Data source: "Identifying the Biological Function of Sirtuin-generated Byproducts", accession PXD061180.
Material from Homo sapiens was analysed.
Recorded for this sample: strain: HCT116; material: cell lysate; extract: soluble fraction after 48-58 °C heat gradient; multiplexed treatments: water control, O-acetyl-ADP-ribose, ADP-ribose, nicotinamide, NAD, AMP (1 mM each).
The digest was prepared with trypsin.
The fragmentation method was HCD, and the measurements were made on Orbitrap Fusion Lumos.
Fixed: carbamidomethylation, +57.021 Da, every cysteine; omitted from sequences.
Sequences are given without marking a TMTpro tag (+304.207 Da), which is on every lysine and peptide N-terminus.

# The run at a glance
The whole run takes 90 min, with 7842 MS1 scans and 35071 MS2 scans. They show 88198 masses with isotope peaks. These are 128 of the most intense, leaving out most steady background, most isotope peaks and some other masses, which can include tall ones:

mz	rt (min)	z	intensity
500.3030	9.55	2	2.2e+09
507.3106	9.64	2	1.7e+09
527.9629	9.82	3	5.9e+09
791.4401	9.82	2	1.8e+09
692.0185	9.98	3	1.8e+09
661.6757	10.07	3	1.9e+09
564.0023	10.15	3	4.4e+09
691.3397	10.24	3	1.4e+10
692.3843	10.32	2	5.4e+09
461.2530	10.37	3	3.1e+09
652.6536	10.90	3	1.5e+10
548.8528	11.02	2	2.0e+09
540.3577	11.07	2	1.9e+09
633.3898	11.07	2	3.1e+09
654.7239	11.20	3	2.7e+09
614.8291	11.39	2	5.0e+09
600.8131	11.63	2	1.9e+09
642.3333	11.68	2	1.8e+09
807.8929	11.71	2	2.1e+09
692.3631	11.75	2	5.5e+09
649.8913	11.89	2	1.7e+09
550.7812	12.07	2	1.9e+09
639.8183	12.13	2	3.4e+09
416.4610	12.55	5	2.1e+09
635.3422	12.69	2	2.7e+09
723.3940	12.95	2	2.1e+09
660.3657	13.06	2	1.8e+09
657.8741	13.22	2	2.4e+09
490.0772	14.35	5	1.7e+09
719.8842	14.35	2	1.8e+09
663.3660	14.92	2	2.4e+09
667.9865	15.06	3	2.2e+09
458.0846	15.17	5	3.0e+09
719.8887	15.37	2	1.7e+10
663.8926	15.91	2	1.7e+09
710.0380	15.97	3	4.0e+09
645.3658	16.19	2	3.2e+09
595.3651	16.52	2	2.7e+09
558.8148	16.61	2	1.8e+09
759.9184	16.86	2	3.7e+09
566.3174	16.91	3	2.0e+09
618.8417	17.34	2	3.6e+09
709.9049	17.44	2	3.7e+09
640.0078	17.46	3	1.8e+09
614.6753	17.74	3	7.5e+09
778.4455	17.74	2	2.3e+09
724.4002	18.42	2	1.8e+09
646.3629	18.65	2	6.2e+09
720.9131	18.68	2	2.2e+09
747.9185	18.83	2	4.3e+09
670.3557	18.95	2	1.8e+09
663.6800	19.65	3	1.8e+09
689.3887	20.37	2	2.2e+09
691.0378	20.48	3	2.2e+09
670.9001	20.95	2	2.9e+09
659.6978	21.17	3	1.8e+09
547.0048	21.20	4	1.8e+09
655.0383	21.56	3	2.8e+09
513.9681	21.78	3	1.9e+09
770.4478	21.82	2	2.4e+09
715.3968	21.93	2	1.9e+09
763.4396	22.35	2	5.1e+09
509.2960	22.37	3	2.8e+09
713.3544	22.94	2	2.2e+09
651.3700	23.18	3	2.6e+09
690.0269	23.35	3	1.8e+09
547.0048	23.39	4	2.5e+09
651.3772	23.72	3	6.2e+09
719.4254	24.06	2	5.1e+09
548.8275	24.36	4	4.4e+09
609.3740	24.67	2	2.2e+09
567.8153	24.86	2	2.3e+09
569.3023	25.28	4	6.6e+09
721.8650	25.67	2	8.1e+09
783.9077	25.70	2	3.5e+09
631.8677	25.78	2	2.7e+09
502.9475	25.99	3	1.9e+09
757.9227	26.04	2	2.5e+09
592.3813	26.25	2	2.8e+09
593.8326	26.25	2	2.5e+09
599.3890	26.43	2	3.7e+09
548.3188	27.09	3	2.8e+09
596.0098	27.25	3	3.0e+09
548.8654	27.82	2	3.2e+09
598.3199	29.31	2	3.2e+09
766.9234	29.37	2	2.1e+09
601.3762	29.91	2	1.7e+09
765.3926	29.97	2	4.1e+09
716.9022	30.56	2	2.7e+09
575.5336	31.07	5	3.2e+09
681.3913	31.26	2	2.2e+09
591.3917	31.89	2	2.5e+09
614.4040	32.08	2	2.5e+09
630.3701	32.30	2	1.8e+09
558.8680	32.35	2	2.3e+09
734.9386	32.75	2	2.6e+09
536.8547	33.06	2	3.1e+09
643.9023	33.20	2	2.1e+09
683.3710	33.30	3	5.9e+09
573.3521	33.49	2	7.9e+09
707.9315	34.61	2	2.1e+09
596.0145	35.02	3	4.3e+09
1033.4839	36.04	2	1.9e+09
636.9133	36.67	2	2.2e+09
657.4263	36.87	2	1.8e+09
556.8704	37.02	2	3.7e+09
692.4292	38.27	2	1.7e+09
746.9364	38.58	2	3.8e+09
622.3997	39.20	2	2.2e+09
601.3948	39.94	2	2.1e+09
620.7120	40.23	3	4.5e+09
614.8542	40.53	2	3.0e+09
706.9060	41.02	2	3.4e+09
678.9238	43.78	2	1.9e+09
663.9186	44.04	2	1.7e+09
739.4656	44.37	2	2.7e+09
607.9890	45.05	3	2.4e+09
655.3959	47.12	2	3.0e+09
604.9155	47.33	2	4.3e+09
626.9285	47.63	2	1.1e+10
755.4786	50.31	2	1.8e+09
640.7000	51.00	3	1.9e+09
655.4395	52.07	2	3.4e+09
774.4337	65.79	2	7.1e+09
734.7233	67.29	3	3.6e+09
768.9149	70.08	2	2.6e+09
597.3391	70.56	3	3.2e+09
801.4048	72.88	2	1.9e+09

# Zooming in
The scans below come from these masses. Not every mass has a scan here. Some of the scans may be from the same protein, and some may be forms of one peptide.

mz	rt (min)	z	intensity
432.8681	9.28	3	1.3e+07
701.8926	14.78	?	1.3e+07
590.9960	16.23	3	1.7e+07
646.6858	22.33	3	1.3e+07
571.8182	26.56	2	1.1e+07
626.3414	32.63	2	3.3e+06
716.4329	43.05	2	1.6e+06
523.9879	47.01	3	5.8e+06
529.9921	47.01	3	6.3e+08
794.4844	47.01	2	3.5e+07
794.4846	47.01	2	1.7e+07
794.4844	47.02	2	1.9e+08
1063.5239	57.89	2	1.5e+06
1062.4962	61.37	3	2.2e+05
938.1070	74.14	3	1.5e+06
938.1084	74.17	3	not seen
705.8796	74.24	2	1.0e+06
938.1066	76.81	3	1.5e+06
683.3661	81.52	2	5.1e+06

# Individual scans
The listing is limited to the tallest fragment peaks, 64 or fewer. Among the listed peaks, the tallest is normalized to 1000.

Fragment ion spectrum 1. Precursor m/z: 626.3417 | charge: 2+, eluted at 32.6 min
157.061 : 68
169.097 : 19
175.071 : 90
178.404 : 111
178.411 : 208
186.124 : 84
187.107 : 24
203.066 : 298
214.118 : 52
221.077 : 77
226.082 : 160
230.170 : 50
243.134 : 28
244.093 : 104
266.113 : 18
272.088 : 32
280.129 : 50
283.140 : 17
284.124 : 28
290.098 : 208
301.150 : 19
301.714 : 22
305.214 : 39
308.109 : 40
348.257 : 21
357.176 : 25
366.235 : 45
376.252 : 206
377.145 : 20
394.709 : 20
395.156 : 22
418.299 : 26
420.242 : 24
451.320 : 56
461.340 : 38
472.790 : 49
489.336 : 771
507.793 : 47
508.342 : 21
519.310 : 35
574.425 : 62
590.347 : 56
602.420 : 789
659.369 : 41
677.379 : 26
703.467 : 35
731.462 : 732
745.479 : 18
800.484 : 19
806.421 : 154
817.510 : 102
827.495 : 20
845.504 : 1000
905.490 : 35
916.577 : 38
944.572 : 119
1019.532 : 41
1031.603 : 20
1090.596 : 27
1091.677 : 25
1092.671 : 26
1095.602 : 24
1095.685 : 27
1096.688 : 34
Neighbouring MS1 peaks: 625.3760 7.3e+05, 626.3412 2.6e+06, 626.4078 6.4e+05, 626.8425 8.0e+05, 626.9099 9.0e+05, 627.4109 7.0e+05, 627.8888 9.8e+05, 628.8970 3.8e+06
ID: ALIENVSDS - 99%
Fragment ions:
  221.08 y2
  308.11 y3
  376.25 b1
  489.34 b2
  602.42 b3
  731.46 b4
  845.50 b5
  944.57 b6
  1031.60 b7
  203.07 y2-H2O
  290.10 y3-H2O
  827.50 b5-H2O
  348.26 a1
  461.34 a2
  574.43 a3
  703.47 a4
  817.51 a5
  916.58 a6
  169.10 internal-VS-H2O
  186.12 internal-NV-CO
  187.11 internal-VS
  214.12 internal-NV
  226.08 internal-EN-H2O
  243.13 internal-IE
  244.09 internal-EN
  283.14 internal-NVS-H2O
  301.15 internal-NVS
  357.18 internal-IEN
  305.21 whole tag

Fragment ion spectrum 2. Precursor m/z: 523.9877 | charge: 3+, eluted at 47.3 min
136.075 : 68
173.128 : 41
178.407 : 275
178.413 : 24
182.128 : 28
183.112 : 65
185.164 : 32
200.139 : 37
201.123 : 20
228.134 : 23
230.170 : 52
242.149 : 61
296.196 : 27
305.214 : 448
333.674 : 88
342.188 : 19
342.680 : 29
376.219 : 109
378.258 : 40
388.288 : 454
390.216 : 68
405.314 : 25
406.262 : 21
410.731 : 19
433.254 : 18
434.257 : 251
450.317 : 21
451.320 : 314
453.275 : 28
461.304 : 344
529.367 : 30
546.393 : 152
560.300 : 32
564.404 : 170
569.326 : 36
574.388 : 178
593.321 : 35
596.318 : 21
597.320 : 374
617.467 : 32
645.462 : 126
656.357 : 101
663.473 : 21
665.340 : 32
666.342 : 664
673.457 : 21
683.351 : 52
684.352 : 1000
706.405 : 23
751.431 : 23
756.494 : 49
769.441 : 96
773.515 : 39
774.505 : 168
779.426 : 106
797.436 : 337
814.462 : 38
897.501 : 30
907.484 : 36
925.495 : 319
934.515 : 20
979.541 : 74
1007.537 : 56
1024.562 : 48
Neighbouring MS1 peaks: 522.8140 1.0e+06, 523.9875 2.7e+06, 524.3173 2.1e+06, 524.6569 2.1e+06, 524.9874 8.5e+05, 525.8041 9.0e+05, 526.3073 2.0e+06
ID: not identified

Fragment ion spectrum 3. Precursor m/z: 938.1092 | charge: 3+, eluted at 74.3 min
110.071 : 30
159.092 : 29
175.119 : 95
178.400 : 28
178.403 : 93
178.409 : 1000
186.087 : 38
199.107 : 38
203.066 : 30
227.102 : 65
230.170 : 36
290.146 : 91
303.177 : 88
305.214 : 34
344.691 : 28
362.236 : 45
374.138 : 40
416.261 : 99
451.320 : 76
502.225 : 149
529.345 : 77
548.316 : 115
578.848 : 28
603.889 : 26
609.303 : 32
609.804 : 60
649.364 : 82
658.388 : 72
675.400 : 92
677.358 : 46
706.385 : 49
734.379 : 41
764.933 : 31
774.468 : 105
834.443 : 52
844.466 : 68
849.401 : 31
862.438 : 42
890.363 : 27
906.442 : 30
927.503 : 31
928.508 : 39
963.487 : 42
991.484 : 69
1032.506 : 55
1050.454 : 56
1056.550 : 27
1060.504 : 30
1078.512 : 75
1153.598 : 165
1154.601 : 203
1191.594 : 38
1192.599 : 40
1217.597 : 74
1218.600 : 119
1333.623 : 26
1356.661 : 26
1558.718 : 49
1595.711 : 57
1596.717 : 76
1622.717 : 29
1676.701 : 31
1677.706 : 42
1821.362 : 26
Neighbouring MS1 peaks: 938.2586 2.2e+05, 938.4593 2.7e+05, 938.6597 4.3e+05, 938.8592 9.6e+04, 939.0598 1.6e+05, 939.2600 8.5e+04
ID: GWTGQES[Formyl]LSDSDPEM[Oxidation]WELLQR - 60%; or GWT[Formyl]GQESLSDSDPEM[Oxidation]WELLQR - 30%; or other - 10%
Same sequence; the site is what is uncertain.
Fragment ions, assuming the first:
  175.12 y1
  303.18 y2
  416.26 y3
  529.35 y4
  658.39 y5
  844.47 y6
  1217.60 y9
  609.30 y9 2+
  362.24 b1
  548.32 b2
  649.36 b3
  706.39 b4
  834.44 b5
  963.49 b6
  1078.51 b7
  1191.59 b8
  1595.71 b12
  927.50 y7-CH4SO
  1056.55 y8-CH4SO
  1153.60 y9-CH4SO
  1060.50 b7-H2O
  374.14 internal-PEM[Oxidation]
  159.09 immonium W
  305.21 whole tag
  1154.60 y9-CH4SO iso1
  1192.60 b8 iso1
  1596.72 b12 iso1

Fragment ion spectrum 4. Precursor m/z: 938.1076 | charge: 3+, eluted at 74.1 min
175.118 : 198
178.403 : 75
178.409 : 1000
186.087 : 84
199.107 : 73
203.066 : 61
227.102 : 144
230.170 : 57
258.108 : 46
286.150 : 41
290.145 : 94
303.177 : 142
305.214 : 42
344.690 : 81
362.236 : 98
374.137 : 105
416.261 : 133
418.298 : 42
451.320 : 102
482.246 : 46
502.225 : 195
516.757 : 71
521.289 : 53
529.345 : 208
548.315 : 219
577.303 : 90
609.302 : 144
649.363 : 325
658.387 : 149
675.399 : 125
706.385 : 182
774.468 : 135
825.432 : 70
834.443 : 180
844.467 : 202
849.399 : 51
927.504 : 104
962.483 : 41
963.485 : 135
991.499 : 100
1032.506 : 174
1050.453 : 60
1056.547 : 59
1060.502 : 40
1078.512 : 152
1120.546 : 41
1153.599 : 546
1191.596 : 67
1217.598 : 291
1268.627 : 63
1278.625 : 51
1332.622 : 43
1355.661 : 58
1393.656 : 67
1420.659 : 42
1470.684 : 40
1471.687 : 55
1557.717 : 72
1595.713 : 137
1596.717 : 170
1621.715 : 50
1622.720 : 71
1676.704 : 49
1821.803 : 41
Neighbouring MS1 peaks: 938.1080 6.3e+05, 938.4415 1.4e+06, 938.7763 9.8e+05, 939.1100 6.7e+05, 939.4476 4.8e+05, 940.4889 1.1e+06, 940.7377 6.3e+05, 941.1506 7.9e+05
ID: GWTGQES[Formyl]LSDSDPEM[Oxidation]WELLQR - 90%
Fragment ions:
  175.12 y1
  303.18 y2
  416.26 y3
  529.35 y4
  658.39 y5
  844.47 y6
  991.50 y7
  1120.55 y8
  1217.60 y9
  609.30 y9 2+
  1332.62 y10
  1621.72 y13
  362.24 b1
  548.32 b2
  649.36 b3
  706.39 b4
  834.44 b5
  963.49 b6
  1078.51 b7
  1191.60 b8
  1278.63 b9
  1393.66 b10
  1595.71 b12
  1821.80 b14
  286.15 y2-NH3
  927.50 y7-CH4SO
  1056.55 y8-CH4SO
  1153.60 y9-CH4SO
  577.30 y9-CH4SO 2+
  1268.63 y10-CH4SO
  1355.66 y11-CH4SO
  1470.68 y12-CH4SO
  1557.72 y13-CH4SO
  1060.50 b7-H2O
  186.09 internal-GQ
  199.11 internal-PE-CO
  203.07 internal-SD
  227.10 internal-PE
  258.11 internal-QE
  374.14 internal-PEM[Oxidation]
  305.21 whole tag
  1471.69 y12-CH4SO iso1
  1596.72 b12 iso1
  1622.72 y13 iso1

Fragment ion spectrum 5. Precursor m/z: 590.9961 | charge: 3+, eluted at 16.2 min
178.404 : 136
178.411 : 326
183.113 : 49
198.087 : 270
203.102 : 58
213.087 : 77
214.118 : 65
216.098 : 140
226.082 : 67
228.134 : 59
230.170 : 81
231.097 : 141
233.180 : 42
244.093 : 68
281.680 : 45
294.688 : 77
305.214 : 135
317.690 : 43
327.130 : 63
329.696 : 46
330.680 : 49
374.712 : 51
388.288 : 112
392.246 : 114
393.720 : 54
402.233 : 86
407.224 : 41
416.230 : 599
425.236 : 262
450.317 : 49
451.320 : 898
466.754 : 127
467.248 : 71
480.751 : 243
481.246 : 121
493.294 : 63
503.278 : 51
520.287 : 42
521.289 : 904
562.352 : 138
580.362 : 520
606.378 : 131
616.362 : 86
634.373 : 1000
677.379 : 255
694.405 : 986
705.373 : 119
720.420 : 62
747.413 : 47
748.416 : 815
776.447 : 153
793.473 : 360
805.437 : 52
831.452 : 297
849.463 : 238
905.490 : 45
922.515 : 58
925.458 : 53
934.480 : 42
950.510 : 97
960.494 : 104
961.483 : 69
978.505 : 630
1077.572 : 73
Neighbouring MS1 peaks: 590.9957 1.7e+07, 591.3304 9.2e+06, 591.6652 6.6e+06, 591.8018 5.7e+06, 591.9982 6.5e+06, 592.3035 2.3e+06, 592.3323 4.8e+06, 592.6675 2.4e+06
ID: SEINTEVNEK - 99%
Fragment ions:
  451.32 y1
  580.36 y2
  694.41 y3
  793.47 y4
  922.52 y5
  392.25 b1
  521.29 b2
  634.37 b3
  748.42 b4
  849.46 b5
  978.51 b6
  1077.57 b7
  562.35 y2-H2O
  281.68 y2-H2O 2+
  677.38 y3-NH3
  776.45 y4-NH3
  905.49 y5-NH3
  503.28 b2-H2O
  616.36 b3-H2O
  831.45 b5-H2O
  960.49 b6-H2O
  961.48 b6-NH3
  493.29 a2
  606.38 a3
  720.42 a4
  950.51 a6
  198.09 internal-NT-H2O
  203.10 internal-TE-CO
  213.09 internal-TE-H2O
  214.12 internal-VN
  216.10 internal-NT
  226.08 internal-NE-H2O
  228.13 internal-IN
  231.10 internal-TE
  244.09 internal-NE
  305.21 whole tag

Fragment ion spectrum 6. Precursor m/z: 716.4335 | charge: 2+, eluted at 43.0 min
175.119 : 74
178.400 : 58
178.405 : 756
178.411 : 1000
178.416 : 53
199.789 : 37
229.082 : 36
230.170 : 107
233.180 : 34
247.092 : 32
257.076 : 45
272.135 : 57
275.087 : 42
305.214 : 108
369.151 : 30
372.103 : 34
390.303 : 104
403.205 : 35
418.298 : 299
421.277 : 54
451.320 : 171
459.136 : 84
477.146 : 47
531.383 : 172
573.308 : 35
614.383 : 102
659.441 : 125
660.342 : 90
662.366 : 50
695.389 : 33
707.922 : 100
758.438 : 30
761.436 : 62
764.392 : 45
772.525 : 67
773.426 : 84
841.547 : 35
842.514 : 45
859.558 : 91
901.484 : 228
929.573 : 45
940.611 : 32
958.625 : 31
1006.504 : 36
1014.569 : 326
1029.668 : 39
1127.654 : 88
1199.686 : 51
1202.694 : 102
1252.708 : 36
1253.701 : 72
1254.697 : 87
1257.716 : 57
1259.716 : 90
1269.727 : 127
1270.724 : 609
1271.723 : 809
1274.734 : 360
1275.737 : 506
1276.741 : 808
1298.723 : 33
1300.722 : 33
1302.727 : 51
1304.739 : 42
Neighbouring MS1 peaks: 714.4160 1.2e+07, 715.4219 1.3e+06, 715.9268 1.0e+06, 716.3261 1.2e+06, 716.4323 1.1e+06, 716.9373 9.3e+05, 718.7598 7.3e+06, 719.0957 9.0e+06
ID: LIQLSVANNR - 99%
Fragment ions:
  175.12 y1
  403.21 y3
  573.31 y5
  660.34 y6
  773.43 y7
  901.48 y8
  1014.57 y9
  418.30 b1
  531.38 b2
  659.44 b3
  772.53 b4
  859.56 b5
  958.63 b6
  1029.67 b7
  272.14 y2-NH3
  841.55 b5-H2O
  940.61 b6-H2O
  390.30 a1
  707.92 precursor-NH3 2+
  305.21 whole tag

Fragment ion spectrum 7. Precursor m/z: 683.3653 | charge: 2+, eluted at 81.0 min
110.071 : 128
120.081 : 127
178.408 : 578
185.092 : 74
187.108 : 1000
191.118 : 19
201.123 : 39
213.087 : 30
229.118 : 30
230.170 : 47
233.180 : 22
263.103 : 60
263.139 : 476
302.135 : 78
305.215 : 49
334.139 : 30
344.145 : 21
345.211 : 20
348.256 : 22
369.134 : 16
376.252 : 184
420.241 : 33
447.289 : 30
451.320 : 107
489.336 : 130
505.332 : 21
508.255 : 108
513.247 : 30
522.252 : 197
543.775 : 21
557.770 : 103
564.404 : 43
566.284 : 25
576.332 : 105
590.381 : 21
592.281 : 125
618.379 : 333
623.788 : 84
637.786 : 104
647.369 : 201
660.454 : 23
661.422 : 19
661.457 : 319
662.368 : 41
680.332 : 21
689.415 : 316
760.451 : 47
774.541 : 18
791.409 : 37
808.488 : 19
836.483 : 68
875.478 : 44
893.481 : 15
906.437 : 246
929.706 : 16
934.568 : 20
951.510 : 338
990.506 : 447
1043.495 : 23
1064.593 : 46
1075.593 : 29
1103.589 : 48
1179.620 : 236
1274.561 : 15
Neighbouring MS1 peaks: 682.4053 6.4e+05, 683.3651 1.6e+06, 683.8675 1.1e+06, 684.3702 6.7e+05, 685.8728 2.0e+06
ID: ALEAFDLDPA - 99%
Fragment ions:
  187.11 y2
  302.14 y3
  376.25 b1
  489.34 b2
  618.38 b3
  689.42 b4
  836.48 b5
  951.51 b6
  1064.59 b7
  1179.62 b8
  348.26 a1
  590.38 a3
  661.42 a4
  808.49 a5
  334.14 internal-AFD
  344.15 internal-DLD
  120.08 immonium F
  305.22 whole tag

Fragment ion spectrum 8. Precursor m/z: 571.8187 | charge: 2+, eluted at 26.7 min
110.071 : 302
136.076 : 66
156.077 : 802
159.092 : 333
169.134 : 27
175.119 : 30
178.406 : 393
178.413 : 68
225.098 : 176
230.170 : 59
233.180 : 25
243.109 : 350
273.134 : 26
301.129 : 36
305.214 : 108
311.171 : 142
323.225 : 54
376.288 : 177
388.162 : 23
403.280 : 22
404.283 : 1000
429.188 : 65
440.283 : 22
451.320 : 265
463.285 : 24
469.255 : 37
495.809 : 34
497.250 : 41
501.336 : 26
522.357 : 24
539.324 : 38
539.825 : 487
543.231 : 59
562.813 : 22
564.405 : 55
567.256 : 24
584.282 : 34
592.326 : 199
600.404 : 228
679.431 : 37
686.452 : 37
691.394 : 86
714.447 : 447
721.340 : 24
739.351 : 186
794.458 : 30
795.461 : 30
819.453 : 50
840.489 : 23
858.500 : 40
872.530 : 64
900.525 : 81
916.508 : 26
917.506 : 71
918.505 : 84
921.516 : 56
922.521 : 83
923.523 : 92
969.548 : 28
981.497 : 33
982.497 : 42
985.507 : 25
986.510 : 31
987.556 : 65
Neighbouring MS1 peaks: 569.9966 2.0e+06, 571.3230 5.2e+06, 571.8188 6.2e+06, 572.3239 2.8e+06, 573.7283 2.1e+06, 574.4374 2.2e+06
ID: VPVNWSH - 99%
Fragment ions:
  156.08 y1
  243.11 y2
  429.19 y3
  543.23 y4
  739.35 y6
  404.28 b1
  501.34 b2
  600.40 b3
  714.45 b4
  900.53 b5
  987.56 b6
  225.10 y2-H2O
  721.34 y6-H2O
  969.55 b6-H2O
  376.29 a1
  686.45 a4
  872.53 a5
  562.81 precursor-H2O 2+
  273.13 internal-NW-CO
  301.13 internal-NW
  311.17 internal-PVN
  388.16 internal-NWS
  497.25 internal-PVNW
  584.28 internal-PVNWS
  110.07 immonium H
  159.09 immonium W
  305.21 whole tag

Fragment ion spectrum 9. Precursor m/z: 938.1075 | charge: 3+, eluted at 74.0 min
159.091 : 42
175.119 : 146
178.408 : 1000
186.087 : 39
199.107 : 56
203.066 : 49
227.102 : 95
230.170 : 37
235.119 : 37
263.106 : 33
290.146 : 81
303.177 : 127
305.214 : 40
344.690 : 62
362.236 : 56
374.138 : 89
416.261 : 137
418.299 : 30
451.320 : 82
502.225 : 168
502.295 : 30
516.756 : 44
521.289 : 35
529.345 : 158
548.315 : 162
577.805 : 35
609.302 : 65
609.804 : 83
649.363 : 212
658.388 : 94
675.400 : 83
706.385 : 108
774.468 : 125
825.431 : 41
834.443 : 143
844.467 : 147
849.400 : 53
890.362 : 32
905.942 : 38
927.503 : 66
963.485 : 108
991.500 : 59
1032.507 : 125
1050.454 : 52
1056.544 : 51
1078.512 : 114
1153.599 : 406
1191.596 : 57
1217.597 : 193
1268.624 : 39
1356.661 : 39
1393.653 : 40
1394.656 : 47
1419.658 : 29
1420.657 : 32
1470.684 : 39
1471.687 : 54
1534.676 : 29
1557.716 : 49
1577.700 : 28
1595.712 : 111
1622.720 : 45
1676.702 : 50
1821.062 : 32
The same precursor as scan 4 and at about the same time. The peaks in common include that scan's y2, y3, y4, y5, y6, y7, y9 and y9 2+.
ID: GWTGQES[Formyl]LSDSDPEM[Oxidation]WELLQR - 85%; or other - 15%
Fragment ions:
  175.12 y1
  303.18 y2
  416.26 y3
  529.35 y4
  658.39 y5
  844.47 y6
  991.50 y7
  1217.60 y9
  609.30 y9 2+
  1419.66 y11
  1534.68 y12
  362.24 b1
  548.32 b2
  649.36 b3
  706.39 b4
  834.44 b5
  963.49 b6
  1078.51 b7
  1191.60 b8
  1393.65 b10
  1595.71 b12
  927.50 y7-CH4SO
  1056.54 y8-CH4SO
  1153.60 y9-CH4SO
  1268.62 y10-CH4SO
  1470.68 y12-CH4SO
  1557.72 y13-CH4SO
  1577.70 b12-H2O
  374.14 internal-PEM[Oxidation]
  159.09 immonium W
  305.21 whole tag
  609.80 y9 2+ iso1
  1394.66 b10 iso1
  1420.66 y11 iso1
  1471.69 y12-CH4SO iso1

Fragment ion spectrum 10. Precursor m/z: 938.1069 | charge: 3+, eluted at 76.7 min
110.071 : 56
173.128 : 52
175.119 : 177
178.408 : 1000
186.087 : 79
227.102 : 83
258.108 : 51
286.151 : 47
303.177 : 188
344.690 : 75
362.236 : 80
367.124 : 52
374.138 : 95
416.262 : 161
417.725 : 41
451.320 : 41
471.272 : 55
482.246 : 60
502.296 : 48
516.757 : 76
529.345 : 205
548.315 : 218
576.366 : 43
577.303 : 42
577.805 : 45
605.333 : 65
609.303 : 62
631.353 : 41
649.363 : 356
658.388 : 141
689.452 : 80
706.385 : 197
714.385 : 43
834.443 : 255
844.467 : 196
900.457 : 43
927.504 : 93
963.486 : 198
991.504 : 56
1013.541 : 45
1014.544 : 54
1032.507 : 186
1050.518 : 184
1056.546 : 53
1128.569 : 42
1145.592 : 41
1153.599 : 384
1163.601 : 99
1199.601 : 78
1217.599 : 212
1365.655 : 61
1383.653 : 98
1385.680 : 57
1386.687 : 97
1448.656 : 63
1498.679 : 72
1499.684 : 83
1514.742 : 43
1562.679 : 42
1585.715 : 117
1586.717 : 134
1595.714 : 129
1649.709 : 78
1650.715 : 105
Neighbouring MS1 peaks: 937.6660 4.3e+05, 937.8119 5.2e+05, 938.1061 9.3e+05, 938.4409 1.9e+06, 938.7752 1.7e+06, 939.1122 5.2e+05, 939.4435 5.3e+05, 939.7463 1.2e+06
Same precursor as scan 9, but 3 min later. A modification may sit on another residue here, which would move the fragments between the two sites. Recurring here: scan 9's y2, y3, y4, y5, y6, y7, y9 and y9 2+.
ID: GWTGQESLSDS[Formyl]DPEM[Oxidation]WELLQR - 85%; or other - 15%
Fragment ions:
  175.12 y1
  303.18 y2
  416.26 y3
  529.35 y4
  658.39 y5
  844.47 y6
  991.50 y7
  1217.60 y9
  609.30 y9 2+
  1562.68 y12
  1649.71 y13
  362.24 b1
  548.32 b2
  649.36 b3
  706.39 b4
  834.44 b5
  963.49 b6
  1050.52 b7
  1163.60 b8
  1365.66 b10
  1595.71 b12
  286.15 y2-NH3
  927.50 y7-CH4SO
  1056.55 y8-CH4SO
  1153.60 y9-CH4SO
  577.30 y9-CH4SO 2+
  1383.65 y11-CH4SO
  1498.68 y12-CH4SO
  1585.72 y13-CH4SO
  631.35 b3-H2O
  1032.51 b7-H2O
  1145.59 b8-H2O
  186.09 internal-GQ
  227.10 internal-PE
  258.11 internal-QE
  374.14 internal-PEM[Oxidation]
  577.81 y9-CH4SO 2+ iso1
  1499.68 y12-CH4SO iso1
  1586.72 y13-CH4SO iso1
  1650.72 y13 iso1

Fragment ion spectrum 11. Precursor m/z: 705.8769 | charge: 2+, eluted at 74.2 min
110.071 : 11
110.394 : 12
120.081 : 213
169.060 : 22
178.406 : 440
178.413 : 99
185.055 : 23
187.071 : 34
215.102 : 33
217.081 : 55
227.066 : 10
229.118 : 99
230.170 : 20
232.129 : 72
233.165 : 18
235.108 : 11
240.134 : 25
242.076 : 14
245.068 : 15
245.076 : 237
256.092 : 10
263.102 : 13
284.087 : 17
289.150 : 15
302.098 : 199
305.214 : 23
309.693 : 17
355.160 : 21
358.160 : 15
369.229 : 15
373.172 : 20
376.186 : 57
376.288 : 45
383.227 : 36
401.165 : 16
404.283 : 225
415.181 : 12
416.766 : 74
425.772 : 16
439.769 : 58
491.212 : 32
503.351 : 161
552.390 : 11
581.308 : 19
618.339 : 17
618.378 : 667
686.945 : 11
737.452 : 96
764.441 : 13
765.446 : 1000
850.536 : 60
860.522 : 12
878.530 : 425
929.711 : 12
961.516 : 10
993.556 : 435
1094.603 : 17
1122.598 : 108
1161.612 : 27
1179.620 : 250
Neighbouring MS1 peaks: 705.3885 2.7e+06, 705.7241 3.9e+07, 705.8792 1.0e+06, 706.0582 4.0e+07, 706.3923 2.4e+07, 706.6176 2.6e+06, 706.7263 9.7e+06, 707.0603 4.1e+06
ID: VVDFIDEGVN - 99%
Fragment ions:
  232.13 y2
  289.15 y3
  404.28 b1
  503.35 b2
  618.38 b3
  765.45 b4
  878.53 b5
  993.56 b6
  1122.60 b7
  1179.62 b8
  215.10 y2-NH3
  401.17 y4-NH3
  860.52 b5-H2O
  1161.61 b8-H2O
  376.29 a1
  737.45 a4
  850.54 a5
  1094.60 a7
  169.06 internal-EG-H2O
  187.07 internal-EG
  217.08 internal-DE-CO
  227.07 internal-DE-H2O
  229.12 internal-ID
  235.11 internal-DF-CO
  245.08 internal-DE
  263.10 internal-DF
  284.09 internal-DEG-H2O
  302.10 internal-DEG
  358.16 internal-IDE
  376.19 internal-DFI
  415.18 internal-IDEG
  491.21 internal-DFID
  120.08 immonium F
  305.21 whole tag

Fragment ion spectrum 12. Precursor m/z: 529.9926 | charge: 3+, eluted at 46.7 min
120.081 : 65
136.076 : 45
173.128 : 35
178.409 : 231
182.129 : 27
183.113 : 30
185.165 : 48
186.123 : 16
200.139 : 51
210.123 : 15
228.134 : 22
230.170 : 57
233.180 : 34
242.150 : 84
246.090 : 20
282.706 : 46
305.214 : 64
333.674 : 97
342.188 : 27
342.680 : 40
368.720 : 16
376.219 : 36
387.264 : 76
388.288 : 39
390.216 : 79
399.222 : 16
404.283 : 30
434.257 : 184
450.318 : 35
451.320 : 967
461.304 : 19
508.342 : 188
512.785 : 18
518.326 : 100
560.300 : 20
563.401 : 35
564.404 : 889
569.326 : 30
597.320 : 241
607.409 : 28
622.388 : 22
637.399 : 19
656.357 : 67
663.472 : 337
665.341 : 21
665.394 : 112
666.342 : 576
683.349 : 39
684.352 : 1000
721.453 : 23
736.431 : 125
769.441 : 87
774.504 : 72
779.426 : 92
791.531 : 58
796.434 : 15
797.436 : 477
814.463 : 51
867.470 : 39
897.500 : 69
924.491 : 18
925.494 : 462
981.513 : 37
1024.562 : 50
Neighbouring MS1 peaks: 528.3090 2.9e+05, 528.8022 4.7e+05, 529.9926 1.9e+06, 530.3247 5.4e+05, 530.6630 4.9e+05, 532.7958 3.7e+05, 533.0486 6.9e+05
ID: EYSLQVLK - 99%
Fragment ions:
  451.32 y1
  564.40 y2
  282.71 y2 2+
  663.47 y3
  791.53 y4
  434.26 b1
  597.32 b2
  684.35 b3
  797.44 b4
  925.49 b5
  1024.56 b6
  774.50 y4-NH3
  666.34 b3-H2O
  779.43 b4-H2O
  569.33 a2
  656.36 a3
  769.44 a4
  897.50 a5
  200.14 internal-QV-CO
  228.13 internal-QV
  242.15 internal-LQ
  136.08 immonium Y
  305.21 whole tag

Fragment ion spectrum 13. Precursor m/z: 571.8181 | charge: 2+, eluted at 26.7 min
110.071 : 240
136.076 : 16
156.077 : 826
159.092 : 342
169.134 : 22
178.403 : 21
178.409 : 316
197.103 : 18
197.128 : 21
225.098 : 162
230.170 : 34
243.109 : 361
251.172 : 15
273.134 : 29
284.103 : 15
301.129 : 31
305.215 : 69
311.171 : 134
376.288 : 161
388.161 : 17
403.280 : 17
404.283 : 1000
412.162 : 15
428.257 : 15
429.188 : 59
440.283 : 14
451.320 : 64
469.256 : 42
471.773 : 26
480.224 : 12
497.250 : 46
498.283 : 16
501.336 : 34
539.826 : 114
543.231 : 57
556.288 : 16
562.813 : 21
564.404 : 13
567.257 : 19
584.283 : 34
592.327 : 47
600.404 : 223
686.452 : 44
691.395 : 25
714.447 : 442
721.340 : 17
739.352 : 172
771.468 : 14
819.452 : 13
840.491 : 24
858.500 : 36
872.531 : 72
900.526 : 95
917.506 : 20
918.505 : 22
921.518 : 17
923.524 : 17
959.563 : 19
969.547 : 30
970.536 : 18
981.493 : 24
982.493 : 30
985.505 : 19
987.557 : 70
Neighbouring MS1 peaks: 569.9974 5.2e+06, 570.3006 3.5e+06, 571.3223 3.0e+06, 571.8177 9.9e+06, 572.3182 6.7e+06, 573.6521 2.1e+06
The same precursor as scan 8 and at about the same time. Shared peaks include that scan's b4, b5, b6, y1, y2, y3, y4 and y6.
ID: VPVNWSH - 99%
Fragment ions:
  156.08 y1
  243.11 y2
  429.19 y3
  543.23 y4
  739.35 y6
  404.28 b1
  501.34 b2
  600.40 b3
  714.45 b4
  900.53 b5
  987.56 b6
  225.10 y2-H2O
  721.34 y6-H2O
  969.55 b6-H2O
  970.54 b6-NH3
  376.29 a1
  686.45 a4
  872.53 a5
  959.56 a6
  562.81 precursor-H2O 2+
  169.13 internal-PV-CO
  197.13 internal-PV
  273.13 internal-NW-CO
  301.13 internal-NW
  311.17 internal-PVN
  388.16 internal-NWS
  497.25 internal-PVNW
  584.28 internal-PVNWS
  110.07 immonium H
  159.09 immonium W
  305.22 whole tag

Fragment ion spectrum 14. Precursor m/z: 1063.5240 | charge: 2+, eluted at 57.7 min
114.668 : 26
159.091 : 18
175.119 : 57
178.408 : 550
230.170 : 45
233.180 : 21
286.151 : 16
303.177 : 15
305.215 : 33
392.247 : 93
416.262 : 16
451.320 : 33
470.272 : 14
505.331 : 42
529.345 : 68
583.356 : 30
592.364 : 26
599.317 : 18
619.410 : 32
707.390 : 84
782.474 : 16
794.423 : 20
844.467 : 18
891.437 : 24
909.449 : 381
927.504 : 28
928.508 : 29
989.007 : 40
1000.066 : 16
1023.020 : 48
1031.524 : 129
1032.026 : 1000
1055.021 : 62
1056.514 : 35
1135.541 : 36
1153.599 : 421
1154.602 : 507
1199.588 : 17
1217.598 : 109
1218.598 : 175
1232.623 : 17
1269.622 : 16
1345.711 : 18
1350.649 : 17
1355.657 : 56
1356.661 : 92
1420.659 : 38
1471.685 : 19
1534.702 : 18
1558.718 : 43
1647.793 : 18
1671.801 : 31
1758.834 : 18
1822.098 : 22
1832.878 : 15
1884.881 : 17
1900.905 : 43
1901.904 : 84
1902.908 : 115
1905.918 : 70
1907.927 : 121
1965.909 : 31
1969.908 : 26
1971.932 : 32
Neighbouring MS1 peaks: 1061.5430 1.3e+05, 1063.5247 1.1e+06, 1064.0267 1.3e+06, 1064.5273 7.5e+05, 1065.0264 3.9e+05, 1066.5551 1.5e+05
Against scan 10, the neutral mass is about 686.27 Da lighter. The peaks in common include scan 10's y1, y2, y3, y4, y6 and y9. Shifted by that mass: that scan's b12 to 909.45 (b6 here).
ID: SLSDSDPEM[Oxidation]WELLQR - 99%
Fragment ions:
  175.12 y1
  303.18 y2
  416.26 y3
  529.35 y4
  844.47 y6
  1217.60 y9
  392.25 b1
  505.33 b2
  592.36 b3
  707.39 b4
  794.42 b5
  909.45 b6
  1135.54 b8
  286.15 y2-NH3
  927.50 y7-CH4SO
  1153.60 y9-CH4SO
  1199.59 y9-H2O
  1355.66 y11-CH4SO
  891.44 b6-H2O
  1031.52 precursor-CH4SO 2+
  159.09 immonium W
  305.22 whole tag
  928.51 y7-CH4SO iso1
  1154.60 y9-CH4SO iso1
  1356.66 y11-CH4SO iso1

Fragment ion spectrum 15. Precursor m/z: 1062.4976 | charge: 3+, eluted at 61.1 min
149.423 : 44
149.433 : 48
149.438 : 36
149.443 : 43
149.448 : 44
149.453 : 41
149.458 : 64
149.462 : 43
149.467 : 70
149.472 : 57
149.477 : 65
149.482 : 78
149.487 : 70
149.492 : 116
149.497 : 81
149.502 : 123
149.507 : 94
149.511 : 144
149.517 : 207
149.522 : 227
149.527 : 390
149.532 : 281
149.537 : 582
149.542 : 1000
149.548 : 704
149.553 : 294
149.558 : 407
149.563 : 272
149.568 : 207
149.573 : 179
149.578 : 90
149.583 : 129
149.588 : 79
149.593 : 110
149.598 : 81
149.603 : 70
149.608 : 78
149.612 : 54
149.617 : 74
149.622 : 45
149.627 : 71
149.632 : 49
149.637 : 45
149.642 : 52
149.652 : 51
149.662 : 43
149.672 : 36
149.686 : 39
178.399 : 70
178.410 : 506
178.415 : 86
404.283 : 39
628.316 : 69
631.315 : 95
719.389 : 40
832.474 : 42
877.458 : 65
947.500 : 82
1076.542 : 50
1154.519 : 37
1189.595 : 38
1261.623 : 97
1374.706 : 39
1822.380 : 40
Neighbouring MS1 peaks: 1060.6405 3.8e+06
ID: VGEELDEQGIM[Oxidation]LDAFAQEM[Oxidation]DHTQSR - 90%
Fragment ions:
  628.32 y5
  404.28 b1
  719.39 b4
  832.47 b5
  947.50 b6
  1076.54 b7
  1261.62 b9
  1374.71 b10
  1154.52 y10-CH4SO

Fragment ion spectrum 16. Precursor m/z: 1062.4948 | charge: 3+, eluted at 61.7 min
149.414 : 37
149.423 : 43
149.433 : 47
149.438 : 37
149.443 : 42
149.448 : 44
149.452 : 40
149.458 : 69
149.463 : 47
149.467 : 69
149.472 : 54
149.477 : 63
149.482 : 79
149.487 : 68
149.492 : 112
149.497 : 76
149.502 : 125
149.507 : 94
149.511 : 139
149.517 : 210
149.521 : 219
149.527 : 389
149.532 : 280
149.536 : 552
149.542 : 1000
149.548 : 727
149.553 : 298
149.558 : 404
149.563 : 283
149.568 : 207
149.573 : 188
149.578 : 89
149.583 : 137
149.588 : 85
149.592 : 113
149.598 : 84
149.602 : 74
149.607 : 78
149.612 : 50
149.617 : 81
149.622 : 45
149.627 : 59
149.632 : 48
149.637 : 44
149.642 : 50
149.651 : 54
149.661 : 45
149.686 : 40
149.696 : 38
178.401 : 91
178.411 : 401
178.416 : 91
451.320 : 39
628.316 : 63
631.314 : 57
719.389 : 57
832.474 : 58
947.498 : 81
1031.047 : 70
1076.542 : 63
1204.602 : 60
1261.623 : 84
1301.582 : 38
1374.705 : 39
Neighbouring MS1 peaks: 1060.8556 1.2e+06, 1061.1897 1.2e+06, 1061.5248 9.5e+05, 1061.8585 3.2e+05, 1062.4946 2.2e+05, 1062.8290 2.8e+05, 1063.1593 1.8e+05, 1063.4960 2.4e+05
The same precursor as scan 15. Recurring here: that scan's b4, b5, b6, b7, b9, b10 and y5.
ID: VGEELDEQGIM[Oxidation]LDAFAQEM[Oxidation]DHTQSR - 90%
Fragment ions:
  628.32 y5
  719.39 b4
  832.47 b5
  947.50 b6
  1076.54 b7
  1204.60 b8
  1261.62 b9
  1374.71 b10
  1301.58 y11-CH4SO

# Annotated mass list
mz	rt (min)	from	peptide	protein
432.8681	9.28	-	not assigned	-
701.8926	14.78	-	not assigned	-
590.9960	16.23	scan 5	SEINTEVNEK	CEP97
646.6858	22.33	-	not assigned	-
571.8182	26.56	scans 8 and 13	VPVNWSH	PLS1
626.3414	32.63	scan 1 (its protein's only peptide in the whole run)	ALIENVSDS	MTFR1 (rests on one peptide)
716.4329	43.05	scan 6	LIQLSVANNR	CEP97
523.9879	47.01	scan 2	not assigned	-
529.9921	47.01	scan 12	EYSLQVLK	SHMT2
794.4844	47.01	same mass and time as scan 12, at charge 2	EYSLQVLK	SHMT2
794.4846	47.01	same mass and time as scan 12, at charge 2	EYSLQVLK	SHMT2
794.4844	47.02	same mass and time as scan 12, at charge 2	EYSLQVLK	SHMT2
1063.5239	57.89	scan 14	SLSDSDPEM[Oxidation]WELLQR	SHMT2
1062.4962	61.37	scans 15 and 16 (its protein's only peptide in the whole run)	VGEELDEQGIM[Oxidation]LDAFAQEM[Oxidation]DHTQSR	STX10 (rests on one peptide)
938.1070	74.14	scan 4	GWTGQES[Formyl]LSDSDPEM[Oxidation]WELLQR	SHMT2
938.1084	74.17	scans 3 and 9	GWTGQES[Formyl]LSDSDPEM[Oxidation]WELLQR	SHMT2
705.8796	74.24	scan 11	VVDFIDEGVN	SHMT2
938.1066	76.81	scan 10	GWTGQESLSDS[Formyl]DPEM[Oxidation]WELLQR	SHMT2
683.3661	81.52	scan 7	ALEAFDLDPA	SHMT2

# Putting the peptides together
- Scans 3, 4, 7, 9, 10, 11, 12 and 14: 5 peptides of Serine hydroxymethyltransferase, mitochondrial (SHMT2, P34897). These scans cover residues 42-62, 123-132, 349-356 and 444-453 of its 504 residues.
- Scans 5 and 6: 2 peptides of Centrosomal protein of 97 kDa (CEP97, Q8IW35). These scans cover residues 60-69 and 469-478 of its 865 residues.